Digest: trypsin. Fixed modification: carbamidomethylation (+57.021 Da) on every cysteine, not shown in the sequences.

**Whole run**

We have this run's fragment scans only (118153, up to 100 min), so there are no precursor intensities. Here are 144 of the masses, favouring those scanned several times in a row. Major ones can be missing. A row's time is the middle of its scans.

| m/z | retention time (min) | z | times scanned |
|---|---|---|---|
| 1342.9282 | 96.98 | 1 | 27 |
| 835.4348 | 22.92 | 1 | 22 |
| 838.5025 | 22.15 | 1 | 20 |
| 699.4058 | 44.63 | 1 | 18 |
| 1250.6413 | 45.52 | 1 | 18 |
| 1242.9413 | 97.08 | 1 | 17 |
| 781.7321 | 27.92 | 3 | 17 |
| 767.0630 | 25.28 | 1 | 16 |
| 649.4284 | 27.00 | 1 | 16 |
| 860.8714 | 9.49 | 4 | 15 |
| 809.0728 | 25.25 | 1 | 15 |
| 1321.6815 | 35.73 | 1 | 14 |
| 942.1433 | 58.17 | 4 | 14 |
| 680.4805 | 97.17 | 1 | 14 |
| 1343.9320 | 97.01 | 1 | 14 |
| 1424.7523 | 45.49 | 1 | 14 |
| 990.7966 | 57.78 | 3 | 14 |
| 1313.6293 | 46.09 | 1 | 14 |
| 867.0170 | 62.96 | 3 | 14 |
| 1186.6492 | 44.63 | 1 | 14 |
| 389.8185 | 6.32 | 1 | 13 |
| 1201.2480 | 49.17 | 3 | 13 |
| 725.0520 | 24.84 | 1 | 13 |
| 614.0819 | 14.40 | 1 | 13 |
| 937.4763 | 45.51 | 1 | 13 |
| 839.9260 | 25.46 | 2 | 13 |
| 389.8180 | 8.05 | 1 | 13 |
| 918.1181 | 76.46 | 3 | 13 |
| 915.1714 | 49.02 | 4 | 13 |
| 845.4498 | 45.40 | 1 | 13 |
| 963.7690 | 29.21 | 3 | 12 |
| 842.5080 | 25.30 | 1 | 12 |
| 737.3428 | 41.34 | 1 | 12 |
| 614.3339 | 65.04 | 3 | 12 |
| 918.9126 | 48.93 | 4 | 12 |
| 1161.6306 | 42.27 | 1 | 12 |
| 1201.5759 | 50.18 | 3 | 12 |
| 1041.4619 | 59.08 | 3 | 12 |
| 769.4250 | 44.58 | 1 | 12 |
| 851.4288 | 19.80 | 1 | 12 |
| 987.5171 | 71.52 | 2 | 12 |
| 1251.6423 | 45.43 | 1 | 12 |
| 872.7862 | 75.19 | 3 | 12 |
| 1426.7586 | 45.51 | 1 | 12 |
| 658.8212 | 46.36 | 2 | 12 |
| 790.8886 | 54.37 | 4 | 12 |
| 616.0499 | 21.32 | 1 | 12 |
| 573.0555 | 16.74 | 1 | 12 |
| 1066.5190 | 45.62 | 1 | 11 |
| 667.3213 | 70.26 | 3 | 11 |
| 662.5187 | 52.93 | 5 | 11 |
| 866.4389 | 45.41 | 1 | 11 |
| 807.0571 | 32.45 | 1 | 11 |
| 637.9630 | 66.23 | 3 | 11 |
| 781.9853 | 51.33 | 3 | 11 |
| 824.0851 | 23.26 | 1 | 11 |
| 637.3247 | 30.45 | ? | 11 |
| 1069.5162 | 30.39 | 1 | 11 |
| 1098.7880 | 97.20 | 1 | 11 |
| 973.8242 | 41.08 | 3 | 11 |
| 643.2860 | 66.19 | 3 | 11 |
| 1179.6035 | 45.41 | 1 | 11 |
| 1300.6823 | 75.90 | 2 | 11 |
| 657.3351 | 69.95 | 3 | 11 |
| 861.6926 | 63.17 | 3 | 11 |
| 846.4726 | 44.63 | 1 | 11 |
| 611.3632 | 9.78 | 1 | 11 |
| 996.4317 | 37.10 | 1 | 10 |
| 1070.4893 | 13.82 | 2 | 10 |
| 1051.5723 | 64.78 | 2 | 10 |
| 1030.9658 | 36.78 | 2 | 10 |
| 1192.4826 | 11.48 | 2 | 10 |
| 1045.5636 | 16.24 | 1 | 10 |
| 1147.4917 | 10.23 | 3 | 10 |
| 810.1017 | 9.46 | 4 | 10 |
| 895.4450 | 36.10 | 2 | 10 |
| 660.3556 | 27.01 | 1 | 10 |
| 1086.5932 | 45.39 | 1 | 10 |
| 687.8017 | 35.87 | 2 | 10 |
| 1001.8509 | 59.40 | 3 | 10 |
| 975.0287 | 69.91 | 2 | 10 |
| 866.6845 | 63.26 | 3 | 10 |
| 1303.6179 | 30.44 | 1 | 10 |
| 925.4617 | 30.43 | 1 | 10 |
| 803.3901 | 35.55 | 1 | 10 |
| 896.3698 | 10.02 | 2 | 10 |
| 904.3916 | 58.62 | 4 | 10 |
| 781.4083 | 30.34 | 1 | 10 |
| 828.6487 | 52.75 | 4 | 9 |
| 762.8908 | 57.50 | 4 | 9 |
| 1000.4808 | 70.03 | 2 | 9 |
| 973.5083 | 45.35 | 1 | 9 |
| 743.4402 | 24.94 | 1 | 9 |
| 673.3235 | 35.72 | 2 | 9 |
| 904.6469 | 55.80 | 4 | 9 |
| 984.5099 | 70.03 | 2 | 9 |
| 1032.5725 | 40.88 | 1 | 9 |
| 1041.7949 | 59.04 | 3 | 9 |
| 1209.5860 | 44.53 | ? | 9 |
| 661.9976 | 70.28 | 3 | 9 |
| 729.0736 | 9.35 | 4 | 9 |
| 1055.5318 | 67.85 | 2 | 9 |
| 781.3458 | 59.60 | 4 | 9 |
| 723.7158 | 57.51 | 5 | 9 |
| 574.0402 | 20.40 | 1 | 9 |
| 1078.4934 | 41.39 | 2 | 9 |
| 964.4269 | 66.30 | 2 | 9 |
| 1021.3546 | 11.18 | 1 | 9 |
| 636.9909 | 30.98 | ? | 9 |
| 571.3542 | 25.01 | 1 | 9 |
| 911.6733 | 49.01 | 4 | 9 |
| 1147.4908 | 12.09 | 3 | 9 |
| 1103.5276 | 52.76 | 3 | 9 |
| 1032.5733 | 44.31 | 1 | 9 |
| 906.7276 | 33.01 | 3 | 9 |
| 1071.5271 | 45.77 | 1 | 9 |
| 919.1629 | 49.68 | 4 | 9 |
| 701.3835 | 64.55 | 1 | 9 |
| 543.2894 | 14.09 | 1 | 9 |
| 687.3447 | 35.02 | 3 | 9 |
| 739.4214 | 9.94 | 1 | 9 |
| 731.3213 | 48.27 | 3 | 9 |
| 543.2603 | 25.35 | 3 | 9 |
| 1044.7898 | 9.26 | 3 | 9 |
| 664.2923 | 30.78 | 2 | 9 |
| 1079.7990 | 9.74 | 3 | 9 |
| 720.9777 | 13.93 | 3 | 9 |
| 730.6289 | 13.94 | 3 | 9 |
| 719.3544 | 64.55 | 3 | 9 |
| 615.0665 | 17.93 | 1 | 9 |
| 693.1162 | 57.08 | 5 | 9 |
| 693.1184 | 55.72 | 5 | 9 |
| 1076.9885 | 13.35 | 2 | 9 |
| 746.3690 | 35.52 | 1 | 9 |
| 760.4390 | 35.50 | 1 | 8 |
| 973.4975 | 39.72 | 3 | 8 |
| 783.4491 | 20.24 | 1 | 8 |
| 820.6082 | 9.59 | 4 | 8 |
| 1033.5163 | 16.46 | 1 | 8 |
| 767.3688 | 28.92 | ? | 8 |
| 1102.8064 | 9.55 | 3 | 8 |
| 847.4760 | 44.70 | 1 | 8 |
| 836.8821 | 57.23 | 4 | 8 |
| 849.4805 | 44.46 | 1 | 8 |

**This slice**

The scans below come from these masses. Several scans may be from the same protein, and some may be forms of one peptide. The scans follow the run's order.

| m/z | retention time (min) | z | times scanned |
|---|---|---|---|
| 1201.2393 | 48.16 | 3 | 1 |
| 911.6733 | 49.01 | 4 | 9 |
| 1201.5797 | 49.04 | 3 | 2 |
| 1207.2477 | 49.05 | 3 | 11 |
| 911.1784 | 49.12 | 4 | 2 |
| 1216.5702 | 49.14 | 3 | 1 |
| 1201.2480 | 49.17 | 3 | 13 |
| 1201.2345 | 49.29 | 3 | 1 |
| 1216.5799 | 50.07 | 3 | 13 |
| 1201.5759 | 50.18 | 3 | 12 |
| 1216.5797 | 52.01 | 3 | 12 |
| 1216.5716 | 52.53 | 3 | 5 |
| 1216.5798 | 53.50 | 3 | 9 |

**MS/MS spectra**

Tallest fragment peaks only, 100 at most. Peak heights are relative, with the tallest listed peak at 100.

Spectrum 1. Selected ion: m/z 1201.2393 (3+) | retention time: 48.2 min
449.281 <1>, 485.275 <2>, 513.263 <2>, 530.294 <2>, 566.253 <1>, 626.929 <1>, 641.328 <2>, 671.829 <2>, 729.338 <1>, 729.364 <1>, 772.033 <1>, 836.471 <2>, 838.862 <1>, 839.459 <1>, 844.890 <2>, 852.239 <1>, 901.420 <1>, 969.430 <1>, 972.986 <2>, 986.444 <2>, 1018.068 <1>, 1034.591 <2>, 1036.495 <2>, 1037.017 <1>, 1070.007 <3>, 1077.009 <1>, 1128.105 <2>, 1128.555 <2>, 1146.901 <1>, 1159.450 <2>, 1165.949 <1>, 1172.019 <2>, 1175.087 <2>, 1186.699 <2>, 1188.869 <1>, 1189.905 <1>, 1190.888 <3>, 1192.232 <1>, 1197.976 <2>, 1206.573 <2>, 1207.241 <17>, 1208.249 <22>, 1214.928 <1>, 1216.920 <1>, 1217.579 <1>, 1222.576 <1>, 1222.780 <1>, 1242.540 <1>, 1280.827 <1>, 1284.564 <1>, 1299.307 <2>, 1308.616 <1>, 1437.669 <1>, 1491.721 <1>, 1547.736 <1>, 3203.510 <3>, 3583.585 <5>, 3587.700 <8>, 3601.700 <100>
Top hit: none found

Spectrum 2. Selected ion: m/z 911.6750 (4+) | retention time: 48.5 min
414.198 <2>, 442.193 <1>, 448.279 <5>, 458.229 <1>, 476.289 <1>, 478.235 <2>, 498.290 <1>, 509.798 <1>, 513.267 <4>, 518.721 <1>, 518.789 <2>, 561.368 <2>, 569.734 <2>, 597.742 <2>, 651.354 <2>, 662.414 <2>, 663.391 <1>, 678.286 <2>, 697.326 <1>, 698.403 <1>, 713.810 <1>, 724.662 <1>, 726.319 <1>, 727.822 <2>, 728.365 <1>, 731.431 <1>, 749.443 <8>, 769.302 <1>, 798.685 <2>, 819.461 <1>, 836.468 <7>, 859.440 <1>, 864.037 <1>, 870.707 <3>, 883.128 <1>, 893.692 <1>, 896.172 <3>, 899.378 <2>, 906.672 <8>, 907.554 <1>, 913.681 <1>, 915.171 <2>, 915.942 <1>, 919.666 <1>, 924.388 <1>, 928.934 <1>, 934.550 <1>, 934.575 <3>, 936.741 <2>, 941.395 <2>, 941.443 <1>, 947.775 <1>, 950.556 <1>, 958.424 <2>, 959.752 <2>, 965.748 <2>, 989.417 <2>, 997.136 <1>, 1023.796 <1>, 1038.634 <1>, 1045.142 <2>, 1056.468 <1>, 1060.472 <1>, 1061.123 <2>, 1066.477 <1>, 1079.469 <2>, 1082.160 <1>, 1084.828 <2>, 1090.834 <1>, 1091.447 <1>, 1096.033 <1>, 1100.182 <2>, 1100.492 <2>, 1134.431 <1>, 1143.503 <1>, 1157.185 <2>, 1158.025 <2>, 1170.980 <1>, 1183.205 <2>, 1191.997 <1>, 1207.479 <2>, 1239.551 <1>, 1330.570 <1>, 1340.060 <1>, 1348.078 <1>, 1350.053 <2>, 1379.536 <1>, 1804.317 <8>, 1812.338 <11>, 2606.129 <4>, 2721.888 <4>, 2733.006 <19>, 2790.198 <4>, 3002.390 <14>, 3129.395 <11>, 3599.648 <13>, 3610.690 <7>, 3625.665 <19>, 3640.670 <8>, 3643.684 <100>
Top hit: VDNALQSGNSQESVTEQDSKDSTYSLSSTLTLSK and an aluminium ion in place of three protons (+23.958 Da), position not fixed by the fragments, probability 40%
Interpreted peaks: {"y4": 448.279, "y10-H2O^2": 509.798, "b5": 513.267, "y10^2": 518.789, "y5": 561.368, "y6": 662.414, "b7": 728.365, "y7-H2O": 731.431, "y7": 749.443, "y8-NH3": 819.461, "y8": 836.468, "y16^2": 859.440, "y17^2": 928.934, "y30^3": 1082.160, "b13": 1330.570, "b25^2": 1348.078, "b26-H2O": 2790.198, "p": 3643.684}

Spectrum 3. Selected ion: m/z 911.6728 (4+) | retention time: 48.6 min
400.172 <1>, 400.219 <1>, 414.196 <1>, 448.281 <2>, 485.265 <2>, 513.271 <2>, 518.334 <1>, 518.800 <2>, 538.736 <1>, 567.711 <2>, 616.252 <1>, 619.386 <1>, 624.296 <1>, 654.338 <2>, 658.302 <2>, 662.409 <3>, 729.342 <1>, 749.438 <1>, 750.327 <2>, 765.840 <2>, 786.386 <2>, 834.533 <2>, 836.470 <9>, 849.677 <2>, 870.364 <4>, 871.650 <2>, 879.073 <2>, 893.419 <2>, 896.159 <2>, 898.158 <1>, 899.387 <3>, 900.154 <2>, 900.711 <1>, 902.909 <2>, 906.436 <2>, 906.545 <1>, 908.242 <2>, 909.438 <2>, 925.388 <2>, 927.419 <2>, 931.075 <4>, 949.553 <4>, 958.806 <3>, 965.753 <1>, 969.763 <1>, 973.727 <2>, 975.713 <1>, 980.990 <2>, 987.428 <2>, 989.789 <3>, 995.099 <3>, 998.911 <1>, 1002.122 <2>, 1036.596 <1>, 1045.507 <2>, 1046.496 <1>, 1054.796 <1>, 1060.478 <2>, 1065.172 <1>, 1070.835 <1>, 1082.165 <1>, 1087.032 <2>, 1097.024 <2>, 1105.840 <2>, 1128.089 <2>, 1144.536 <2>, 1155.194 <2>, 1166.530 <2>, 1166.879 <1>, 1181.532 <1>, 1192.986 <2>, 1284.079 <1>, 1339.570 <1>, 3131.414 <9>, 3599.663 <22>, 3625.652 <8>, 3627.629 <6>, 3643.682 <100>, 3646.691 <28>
Top hit: VDNALQSGNSQESVTEQDSKDSTYSLSSTLTLSK plus an aluminium ion in place of three protons (+23.958 Da), site not determined, probability 40%
Interpreted peaks: {"y4": 448.281, "b5": 513.271, "y10^2": 518.800, "b6-NH3": 624.296, "y18^3": 654.338, "y6": 662.409, "y7": 749.438, "y8": 836.470, "y9": 949.553, "y18^2": 980.990, "y10": 1036.596, "y30^3": 1082.165, "y31^3": 1105.840, "b25-NH3^2": 1339.570, "y29": 3131.414, "p": 3643.682}

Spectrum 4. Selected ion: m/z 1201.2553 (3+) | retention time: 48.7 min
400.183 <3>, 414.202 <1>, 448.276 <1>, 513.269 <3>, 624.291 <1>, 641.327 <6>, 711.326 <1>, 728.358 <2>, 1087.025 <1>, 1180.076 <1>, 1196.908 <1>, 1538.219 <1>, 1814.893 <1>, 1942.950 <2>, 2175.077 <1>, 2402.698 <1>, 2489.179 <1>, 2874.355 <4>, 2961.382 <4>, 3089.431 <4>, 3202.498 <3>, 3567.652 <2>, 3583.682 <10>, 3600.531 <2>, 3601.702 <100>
Top hit: no peptide assigned

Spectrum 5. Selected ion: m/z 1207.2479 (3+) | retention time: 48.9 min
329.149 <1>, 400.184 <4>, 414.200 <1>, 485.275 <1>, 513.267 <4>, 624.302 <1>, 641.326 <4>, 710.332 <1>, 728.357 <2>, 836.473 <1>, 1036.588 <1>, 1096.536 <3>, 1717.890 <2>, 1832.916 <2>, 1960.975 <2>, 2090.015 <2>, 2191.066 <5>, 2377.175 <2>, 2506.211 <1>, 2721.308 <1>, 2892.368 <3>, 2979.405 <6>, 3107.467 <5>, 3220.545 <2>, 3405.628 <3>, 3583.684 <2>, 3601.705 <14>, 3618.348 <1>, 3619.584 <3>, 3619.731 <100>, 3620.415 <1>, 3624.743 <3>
Top hit: VDNALQSGNSQESVTEQDSKDSTYSLSSTLTLSK, probability 90%
Interpreted peaks: {"b3": 329.149, "b4": 400.184, "internal DNAL": 414.200, "a5": 485.275, "b5": 513.267, "b6-NH3": 624.302, "b6": 641.326, "b7": 728.357, "y8": 836.473, "y10": 1036.588, "y16": 1717.890, "y17": 1832.916, "y18": 1960.975, "y19": 2090.015, "y20": 2191.066, "y22": 2377.175, "y23": 2506.211, "y25": 2721.308, "y27": 2892.368, "y28": 2979.405, "y29": 3107.467, "y30": 3220.545, "y32": 3405.628, "p": 3619.731}

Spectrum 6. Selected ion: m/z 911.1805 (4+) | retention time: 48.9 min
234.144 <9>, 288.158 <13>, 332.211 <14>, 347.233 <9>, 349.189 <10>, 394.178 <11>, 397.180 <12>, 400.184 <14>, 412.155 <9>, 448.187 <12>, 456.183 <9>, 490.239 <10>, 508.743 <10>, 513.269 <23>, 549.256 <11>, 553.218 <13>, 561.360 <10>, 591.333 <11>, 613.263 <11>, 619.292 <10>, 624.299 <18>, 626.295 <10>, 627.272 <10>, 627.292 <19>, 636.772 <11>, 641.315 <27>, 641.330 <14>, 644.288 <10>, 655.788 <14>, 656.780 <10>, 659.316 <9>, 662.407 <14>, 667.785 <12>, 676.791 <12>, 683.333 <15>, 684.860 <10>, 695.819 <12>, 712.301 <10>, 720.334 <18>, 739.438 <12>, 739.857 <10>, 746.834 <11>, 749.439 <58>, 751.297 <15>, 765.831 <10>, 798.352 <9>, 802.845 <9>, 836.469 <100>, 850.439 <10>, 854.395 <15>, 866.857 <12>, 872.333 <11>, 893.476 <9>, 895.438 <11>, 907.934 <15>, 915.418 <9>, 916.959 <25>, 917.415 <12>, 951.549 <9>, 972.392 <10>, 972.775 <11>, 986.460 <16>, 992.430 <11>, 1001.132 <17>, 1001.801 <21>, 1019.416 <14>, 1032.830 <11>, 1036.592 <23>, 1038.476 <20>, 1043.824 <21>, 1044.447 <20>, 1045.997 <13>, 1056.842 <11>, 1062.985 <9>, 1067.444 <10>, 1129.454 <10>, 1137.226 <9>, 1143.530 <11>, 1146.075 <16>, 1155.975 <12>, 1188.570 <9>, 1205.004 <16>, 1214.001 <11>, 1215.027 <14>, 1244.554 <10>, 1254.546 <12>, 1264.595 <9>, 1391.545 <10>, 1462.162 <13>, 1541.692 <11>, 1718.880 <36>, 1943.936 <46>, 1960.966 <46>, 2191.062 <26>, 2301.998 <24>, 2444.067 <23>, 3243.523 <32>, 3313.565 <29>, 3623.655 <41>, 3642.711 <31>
Top hit: VDNALQSGNSQESVTEQDSKDSTYSLSSTLTLSK with a sodium ion in place of a proton (+21.982 Da) (unlocalised), probability 40%
Interpreted peaks: {"y2": 234.144, "internal SVT": 288.158, "y3": 347.233, "b4": 400.184, "b5": 513.269, "y5": 561.360, "y11-H2O^2": 591.333, "b6-NH3": 624.299, "b6": 641.330, "y6": 662.407, "y7": 749.439, "y8": 836.469, "y16-H2O^2": 850.439, "y17^2": 916.959, "b10": 986.460, "y28^3": 1001.132, "y10": 1036.592, "y29^3": 1043.824, "y23^2": 1264.595, "y18-NH3": 1943.936, "y18": 1960.966, "y20": 2191.062, "y31": 3313.565}

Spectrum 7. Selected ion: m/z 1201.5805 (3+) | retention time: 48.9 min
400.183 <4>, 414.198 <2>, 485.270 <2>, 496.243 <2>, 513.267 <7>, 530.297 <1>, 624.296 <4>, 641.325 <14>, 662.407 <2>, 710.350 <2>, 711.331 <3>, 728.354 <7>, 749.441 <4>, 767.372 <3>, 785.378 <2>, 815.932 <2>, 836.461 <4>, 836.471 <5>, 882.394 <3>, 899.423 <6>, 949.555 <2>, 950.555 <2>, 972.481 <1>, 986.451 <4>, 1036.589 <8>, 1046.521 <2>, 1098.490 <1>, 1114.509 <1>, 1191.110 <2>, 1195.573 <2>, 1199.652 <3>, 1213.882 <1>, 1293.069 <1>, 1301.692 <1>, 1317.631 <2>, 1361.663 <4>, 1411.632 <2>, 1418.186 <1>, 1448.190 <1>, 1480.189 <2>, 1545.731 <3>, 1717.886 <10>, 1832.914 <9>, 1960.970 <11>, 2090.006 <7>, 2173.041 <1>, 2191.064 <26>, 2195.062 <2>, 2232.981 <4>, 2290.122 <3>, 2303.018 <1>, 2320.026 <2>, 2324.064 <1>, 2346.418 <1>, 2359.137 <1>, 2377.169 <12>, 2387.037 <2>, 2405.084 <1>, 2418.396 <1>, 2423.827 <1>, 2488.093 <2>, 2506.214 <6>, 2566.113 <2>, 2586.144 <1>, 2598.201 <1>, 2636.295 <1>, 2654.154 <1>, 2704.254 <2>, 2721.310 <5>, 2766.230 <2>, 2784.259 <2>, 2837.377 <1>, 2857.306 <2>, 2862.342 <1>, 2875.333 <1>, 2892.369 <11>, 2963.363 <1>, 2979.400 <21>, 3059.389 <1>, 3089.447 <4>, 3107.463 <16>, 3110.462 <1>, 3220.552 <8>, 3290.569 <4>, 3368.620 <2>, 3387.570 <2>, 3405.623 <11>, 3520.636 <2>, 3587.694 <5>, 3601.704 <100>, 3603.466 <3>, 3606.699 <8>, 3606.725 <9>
Top hit: no peptide assigned

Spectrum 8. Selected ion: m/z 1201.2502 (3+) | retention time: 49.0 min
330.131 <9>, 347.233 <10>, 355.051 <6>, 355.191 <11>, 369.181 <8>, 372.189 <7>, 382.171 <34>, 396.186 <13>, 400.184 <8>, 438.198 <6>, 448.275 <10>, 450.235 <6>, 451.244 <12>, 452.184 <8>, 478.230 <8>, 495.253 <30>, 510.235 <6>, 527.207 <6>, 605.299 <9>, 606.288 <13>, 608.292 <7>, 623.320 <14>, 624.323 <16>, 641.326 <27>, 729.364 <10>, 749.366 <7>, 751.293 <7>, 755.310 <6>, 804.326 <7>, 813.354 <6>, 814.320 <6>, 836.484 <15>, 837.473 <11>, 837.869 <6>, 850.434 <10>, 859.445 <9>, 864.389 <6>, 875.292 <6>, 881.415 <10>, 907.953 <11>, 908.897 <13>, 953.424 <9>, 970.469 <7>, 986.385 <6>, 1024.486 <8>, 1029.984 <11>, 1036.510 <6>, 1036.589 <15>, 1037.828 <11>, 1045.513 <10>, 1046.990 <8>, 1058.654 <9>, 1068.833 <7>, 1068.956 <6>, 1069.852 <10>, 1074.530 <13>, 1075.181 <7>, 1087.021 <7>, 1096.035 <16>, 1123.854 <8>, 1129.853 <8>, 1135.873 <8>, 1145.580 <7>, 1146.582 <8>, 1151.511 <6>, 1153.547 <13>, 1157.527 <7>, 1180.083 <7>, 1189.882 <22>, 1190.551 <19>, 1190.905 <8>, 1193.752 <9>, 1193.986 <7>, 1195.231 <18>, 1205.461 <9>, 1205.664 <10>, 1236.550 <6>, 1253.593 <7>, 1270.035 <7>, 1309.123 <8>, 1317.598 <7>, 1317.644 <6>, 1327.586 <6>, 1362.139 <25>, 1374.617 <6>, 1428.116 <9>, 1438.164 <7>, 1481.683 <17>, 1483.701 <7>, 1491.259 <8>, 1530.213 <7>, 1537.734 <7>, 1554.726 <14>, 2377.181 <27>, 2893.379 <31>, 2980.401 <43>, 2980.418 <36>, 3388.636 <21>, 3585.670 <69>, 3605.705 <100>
Top hit: no reliable match

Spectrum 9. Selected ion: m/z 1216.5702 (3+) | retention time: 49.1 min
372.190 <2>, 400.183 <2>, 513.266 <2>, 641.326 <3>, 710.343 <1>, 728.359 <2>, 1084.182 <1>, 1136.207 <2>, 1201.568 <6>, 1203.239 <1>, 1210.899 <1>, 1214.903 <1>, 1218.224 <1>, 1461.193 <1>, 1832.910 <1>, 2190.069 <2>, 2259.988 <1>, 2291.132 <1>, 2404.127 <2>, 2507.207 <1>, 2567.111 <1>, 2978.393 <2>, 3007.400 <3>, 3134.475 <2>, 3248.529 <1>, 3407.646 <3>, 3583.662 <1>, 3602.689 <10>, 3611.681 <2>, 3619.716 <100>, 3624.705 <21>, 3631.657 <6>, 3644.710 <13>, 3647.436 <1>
Top hit: VDNALQSGNSQESVT(+27.99)EQDSKDSTYSLSSTLTLSK, probability 10% / VDNALQSGNSQES(+27.99)VTEQDSKDSTYSLSSTLTLSK, probability 10% / VDNALQSGNS(+27.99)QESVTEQDSKDSTYSLSSTLTLSK, probability 10%
The site of the modification is ambiguous.
Interpreted peaks under the best match: {"a4": 372.190, "b4": 400.183, "b5": 513.266, "b6": 641.326, "b7-H2O": 710.343, "b7": 728.359, "p-NH3^3": 1210.899, "y17": 1832.910, "y28": 3007.400, "y30": 3248.529}

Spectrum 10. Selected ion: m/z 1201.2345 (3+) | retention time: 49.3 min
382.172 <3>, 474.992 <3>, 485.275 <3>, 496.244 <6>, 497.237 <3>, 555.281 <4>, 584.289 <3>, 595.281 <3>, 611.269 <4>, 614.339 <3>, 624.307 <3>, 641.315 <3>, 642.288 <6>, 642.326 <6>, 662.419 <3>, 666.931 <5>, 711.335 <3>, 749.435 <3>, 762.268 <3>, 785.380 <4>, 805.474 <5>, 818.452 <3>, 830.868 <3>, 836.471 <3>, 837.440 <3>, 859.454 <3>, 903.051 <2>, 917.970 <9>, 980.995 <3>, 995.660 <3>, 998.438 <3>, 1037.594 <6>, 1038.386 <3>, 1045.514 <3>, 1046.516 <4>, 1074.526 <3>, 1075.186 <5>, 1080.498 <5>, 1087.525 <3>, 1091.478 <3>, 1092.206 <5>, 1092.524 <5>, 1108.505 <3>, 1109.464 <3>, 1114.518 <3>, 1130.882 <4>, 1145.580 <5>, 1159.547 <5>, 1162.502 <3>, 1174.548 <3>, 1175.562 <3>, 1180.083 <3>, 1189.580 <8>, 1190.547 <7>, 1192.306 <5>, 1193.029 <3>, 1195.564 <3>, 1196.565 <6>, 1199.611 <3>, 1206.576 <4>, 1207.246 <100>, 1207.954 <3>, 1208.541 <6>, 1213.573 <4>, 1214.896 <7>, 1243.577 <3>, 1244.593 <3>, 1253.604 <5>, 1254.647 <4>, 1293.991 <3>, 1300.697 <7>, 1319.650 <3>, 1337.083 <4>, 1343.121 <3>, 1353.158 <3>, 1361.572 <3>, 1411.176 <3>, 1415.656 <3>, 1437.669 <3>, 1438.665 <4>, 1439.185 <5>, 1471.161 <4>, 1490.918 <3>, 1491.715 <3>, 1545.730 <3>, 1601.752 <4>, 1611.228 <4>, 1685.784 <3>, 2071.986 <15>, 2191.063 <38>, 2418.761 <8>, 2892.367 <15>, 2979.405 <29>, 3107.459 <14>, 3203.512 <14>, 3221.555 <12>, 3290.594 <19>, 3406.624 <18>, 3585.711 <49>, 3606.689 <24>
Top hit: VDNALQSGNSQES(-18.01)VTEQDSKDSTYSLSSTLTLSK, probability 35%
Interpreted peaks: {"b4-H2O": 382.172, "b5-NH3": 496.244, "b6-NH3": 624.307, "b6": 641.315, "y6": 662.419, "b7-NH3": 711.335, "y7": 749.435, "b8": 785.380, "y8-H2O": 818.452, "y8": 836.471, "y16^2": 859.454, "y18^2": 980.995, "y19^2": 1045.514, "y20-NH3^2": 1087.525, "b11": 1114.518, "y21^2": 1145.580, "y22^2": 1180.083, "b23-H2O^2": 1193.029, "p-NH3^3": 1195.564, "b12": 1243.577, "y23^2": 1244.593, "y12": 1300.697, "y25-H2O^2": 1343.121, "y27^2": 1437.669, "y30^2": 1601.752, "y32-NH3^2": 1685.784, "y19-H2O": 2071.986, "y20": 2191.063}

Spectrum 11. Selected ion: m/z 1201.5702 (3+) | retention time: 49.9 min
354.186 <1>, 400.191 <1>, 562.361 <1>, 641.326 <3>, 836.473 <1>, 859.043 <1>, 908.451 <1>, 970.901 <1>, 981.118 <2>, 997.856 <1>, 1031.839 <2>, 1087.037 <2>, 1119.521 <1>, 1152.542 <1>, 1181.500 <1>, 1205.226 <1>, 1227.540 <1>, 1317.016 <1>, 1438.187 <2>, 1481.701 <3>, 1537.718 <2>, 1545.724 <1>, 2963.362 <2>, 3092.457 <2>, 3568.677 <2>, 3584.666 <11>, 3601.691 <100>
Top hit: VDNALQSGN(-17.03)SQESVTEQDSKDSTYSLSSTLTLSK, probability 15% / VDNALQSGNSQESVTEQ(-17.03)DSKDSTYSLSSTLTLSK, probability 5% / VDNALQSGNSQ(-17.03)ESVTEQDSKDSTYSLSSTLTLSK, probability 5%
The site of the modification is ambiguous.
Interpreted peaks under the best match: {"b4": 400.191, "b6": 641.326, "y8": 836.473, "y17-NH3^2": 908.451, "y20-H2O^2": 1087.037, "y27^2": 1438.187, "y28^2": 1481.701, "y29^2": 1545.724}

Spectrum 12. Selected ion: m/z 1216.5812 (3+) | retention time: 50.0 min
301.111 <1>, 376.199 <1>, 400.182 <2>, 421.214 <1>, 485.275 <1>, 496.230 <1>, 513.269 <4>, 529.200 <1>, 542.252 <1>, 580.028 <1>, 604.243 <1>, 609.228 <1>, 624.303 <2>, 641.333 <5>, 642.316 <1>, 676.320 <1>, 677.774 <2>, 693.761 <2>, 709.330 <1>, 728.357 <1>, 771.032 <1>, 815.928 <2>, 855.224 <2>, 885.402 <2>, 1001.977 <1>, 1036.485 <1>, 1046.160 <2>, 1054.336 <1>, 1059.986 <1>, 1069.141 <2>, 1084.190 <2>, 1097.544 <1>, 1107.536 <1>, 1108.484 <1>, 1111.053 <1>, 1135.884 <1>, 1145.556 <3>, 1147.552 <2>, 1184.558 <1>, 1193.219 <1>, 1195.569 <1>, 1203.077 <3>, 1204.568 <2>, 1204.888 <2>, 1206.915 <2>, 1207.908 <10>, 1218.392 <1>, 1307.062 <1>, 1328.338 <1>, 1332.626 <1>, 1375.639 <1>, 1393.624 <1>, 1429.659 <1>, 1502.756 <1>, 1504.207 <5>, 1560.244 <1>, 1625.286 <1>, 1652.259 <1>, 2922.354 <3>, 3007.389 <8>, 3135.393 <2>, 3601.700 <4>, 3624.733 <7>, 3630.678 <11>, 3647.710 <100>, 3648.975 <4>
Top hit: VDNALQSGNSQESVT(+27.99)EQDSKDSTYSLSSTLTLSK, probability 15% / VDNALQSGNSQESVTEQDS(+27.99)KDSTYSLSSTLTLSK, probability 15% / VDNALQSGNSQES(+27.99)VTEQDSKDSTYSLSSTLTLSK, probability 10%
The site of the modification is ambiguous.
Interpreted peaks under the best match: {"b4": 400.182, "a5": 485.275, "b5": 513.269, "b6-NH3": 624.303, "b6": 641.333, "b7": 728.357, "y15^2": 815.928, "y19-H2O^2": 1036.485, "y22^2": 1203.077, "b14": 1429.659, "y14": 1502.756, "y28^2": 1504.207, "y28": 3007.389, "y29": 3135.393, "p": 3647.710}

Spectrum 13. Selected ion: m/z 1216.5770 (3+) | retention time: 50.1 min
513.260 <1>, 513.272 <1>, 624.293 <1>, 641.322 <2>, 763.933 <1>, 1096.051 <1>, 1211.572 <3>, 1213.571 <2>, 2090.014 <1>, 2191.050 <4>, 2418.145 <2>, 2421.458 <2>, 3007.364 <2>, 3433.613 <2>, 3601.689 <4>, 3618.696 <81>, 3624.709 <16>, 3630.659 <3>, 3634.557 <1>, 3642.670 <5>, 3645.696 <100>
Top hit: VDNALQS(+27.99)GNSQESVTEQDSKDSTYSLSSTLTLSK, probability 10% / VDNALQSGNS(+27.99)QESVTEQDSKDSTYSLSSTLTLSK, probability 10% / VDNALQSGNSQES(+27.99)VTEQDSKDSTYSLSSTLTLSK, probability 10%
The site of the modification is ambiguous.
Interpreted peaks under the best match: {"b5": 513.272, "b6-NH3": 624.293, "b6": 641.322, "y20^2": 1096.051, "y19": 2090.014, "y20": 2191.050, "y28": 3007.364, "y32": 3433.613}

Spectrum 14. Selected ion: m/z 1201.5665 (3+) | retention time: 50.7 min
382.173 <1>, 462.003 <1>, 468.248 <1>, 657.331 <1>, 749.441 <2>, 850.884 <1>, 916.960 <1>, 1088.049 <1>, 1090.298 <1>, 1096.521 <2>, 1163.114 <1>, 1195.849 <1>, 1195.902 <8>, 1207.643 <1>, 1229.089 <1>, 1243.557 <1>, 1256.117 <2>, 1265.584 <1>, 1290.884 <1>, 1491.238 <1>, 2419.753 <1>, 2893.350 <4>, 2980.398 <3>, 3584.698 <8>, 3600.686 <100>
Top hit: VDNALQSGNSQESVTEQ(-17.03)DSKDSTYSLSSTLTLSK, probability 20% / VDNALQSGN(-17.03)SQESVTEQDSKDSTYSLSSTLTLSK, probability 5%
The site of the modification is ambiguous.
Interpreted peaks under the best match: {"b4-H2O": 382.173, "y7": 749.441, "y17^2": 916.960, "b11-H2O": 1096.521, "p-NH3^3": 1195.902, "b12": 1243.557}

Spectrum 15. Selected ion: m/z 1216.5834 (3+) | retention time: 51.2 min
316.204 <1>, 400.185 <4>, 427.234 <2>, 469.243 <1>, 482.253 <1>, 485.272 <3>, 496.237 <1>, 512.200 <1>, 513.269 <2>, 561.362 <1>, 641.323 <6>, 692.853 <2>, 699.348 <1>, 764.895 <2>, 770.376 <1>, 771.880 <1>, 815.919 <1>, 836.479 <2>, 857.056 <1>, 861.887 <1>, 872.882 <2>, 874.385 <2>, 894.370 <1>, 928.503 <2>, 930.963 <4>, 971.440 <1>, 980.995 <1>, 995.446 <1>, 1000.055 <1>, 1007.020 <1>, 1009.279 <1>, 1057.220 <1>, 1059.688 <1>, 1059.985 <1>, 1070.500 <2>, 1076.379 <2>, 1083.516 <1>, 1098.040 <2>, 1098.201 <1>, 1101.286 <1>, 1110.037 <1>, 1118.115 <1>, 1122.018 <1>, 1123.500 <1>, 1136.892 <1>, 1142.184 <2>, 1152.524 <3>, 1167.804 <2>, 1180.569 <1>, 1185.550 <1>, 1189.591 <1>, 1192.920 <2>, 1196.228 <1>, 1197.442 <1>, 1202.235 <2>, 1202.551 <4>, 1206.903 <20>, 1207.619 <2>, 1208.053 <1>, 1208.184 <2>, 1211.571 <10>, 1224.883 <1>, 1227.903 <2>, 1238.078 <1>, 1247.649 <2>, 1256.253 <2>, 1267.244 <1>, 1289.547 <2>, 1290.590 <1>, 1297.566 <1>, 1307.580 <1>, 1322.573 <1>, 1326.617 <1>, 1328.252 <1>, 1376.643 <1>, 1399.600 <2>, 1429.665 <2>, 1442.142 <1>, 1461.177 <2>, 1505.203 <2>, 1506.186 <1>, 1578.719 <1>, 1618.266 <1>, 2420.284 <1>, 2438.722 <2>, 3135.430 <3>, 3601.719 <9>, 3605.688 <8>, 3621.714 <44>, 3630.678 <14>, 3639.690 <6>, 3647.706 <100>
Top hit: VDNALQSGNSQESVTEQDSKDSTYSLSSTLTLSK(+27.99), probability 15% / VDNALQSGNSQESVTEQDSKDSTYS(+27.99)LSSTLTLSK, probability 5% / VDNALQSGNSQESVTEQDSKDST(+27.99)YSLSSTLTLSK, probability 5% / VDNALQSGNSQESVTEQDSKDS(+27.99)TYSLSSTLTLSK, probability 5%
The site of the modification is ambiguous.
Interpreted peaks under the best match: {"b4": 400.185, "a5": 485.272, "b5-NH3": 496.237, "b5": 513.269, "b6": 641.323, "y17^2": 930.963, "y20^2": 1110.037, "b14": 1429.665, "p": 3647.706}

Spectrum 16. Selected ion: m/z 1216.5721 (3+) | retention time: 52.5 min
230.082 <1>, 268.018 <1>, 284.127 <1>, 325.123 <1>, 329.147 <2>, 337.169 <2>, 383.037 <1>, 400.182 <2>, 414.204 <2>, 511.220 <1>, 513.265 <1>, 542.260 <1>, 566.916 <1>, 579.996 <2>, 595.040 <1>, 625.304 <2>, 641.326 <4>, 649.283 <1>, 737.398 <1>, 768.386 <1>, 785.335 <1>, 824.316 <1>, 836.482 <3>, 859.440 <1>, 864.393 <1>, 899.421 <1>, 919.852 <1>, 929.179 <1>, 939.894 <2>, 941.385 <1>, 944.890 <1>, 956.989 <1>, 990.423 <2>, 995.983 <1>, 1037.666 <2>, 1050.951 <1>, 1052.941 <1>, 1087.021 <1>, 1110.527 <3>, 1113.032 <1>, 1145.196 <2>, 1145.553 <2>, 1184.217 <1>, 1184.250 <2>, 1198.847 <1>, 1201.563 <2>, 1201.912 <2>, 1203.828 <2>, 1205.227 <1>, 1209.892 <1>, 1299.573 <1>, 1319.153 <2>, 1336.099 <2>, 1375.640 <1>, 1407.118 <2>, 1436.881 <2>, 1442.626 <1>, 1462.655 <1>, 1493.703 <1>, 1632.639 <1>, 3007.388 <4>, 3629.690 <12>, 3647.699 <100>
Top hit: unidentified

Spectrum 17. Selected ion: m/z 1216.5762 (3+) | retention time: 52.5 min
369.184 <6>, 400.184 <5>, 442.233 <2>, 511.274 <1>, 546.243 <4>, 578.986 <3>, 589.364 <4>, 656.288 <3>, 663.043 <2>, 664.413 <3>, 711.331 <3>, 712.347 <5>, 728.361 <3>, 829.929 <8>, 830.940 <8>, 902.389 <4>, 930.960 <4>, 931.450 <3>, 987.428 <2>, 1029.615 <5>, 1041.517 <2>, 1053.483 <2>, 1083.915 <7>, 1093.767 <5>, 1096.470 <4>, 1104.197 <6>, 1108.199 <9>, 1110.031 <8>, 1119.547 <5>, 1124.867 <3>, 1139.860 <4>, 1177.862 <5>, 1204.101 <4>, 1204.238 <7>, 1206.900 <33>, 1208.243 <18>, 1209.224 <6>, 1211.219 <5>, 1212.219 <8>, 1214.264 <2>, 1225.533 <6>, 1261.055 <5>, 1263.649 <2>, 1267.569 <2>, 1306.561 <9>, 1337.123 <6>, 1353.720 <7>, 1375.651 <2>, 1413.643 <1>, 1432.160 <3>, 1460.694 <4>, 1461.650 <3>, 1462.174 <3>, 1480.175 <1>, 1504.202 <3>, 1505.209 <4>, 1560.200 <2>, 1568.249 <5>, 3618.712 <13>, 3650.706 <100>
Top hit: not identified

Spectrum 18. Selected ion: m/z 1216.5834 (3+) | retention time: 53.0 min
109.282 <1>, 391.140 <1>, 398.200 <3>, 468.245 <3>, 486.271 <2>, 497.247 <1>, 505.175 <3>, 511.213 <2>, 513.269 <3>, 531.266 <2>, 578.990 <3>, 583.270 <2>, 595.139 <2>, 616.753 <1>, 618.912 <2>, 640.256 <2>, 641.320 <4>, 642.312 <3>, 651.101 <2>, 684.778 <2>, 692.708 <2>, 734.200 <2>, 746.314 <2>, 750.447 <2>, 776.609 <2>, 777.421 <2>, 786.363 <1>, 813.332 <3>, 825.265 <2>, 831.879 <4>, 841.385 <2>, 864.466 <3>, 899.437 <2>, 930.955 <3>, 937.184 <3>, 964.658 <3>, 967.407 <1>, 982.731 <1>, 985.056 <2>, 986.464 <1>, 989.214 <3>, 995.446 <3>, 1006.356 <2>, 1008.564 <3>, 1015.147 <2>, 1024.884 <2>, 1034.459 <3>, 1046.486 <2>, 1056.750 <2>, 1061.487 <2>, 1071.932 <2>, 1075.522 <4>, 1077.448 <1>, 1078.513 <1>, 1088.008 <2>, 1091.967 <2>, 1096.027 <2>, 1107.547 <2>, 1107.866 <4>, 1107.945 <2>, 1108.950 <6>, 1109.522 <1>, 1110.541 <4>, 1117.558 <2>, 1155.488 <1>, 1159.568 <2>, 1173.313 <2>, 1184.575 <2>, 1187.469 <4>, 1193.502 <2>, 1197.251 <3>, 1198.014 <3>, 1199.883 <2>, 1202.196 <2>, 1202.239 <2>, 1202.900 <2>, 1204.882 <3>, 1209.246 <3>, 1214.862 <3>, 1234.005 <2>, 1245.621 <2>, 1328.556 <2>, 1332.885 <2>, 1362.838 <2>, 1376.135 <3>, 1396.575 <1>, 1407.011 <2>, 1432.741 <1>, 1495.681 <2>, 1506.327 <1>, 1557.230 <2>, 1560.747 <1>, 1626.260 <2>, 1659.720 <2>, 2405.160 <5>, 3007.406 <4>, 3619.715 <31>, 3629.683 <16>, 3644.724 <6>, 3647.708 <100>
Top hit: VDNALQSGNSQESVTEQDSKDSTYSLSSTLTLSK(+27.99), probability 40%
Interpreted peaks: {"b5": 513.269, "b6": 641.320, "y7": 777.421, "y8": 864.466, "b9": 899.437, "y17^2": 930.955, "b10": 986.464, "y21^2": 1159.568, "y28-NH3^2": 1495.681, "b16": 1659.720, "y22": 2405.160, "y28": 3007.406, "p": 3647.708}

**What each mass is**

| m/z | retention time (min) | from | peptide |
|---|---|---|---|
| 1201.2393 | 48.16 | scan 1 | no label |
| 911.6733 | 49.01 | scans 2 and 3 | VDNALQSGNSQESVTEQDSKDSTYSLSSTLTLSK plus an aluminium ion in place of three protons (+23.958 Da), site not determined (only a guess) |
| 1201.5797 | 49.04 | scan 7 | no label |
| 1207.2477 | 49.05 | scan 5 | VDNALQSGNSQESVTEQDSKDSTYSLSSTLTLSK |
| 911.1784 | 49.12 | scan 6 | VDNALQSGNSQESVTEQDSKDSTYSLSSTLTLSK plus a sodium ion in place of a proton (+21.982 Da), site not determined (only a guess) |
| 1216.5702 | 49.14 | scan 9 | VDNALQSGNSQESVT(+27.99)EQDSKDSTYSLSSTLTLSK (only a guess) |
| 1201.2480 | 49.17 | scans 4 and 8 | no label |
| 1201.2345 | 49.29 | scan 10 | VDNALQSGNSQES(-18.01)VTEQDSKDSTYSLSSTLTLSK (only a guess) |
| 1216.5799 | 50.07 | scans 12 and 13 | VDNALQSGNSQESVT(+27.99)EQDSKDSTYSLSSTLTLSK (only a guess) |
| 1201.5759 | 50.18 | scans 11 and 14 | VDNALQSGNSQESVTEQ(-17.03)DSKDSTYSLSSTLTLSK (only a guess) |
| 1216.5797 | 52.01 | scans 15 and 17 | VDNALQSGNSQESVTEQDSKDSTYSLSSTLTLSK(+27.99) (only a guess) |
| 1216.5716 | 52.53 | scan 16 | no label |
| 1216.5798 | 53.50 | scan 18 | VDNALQSGNSQESVTEQDSKDSTYSLSSTLTLSK(+27.99) (only a guess) |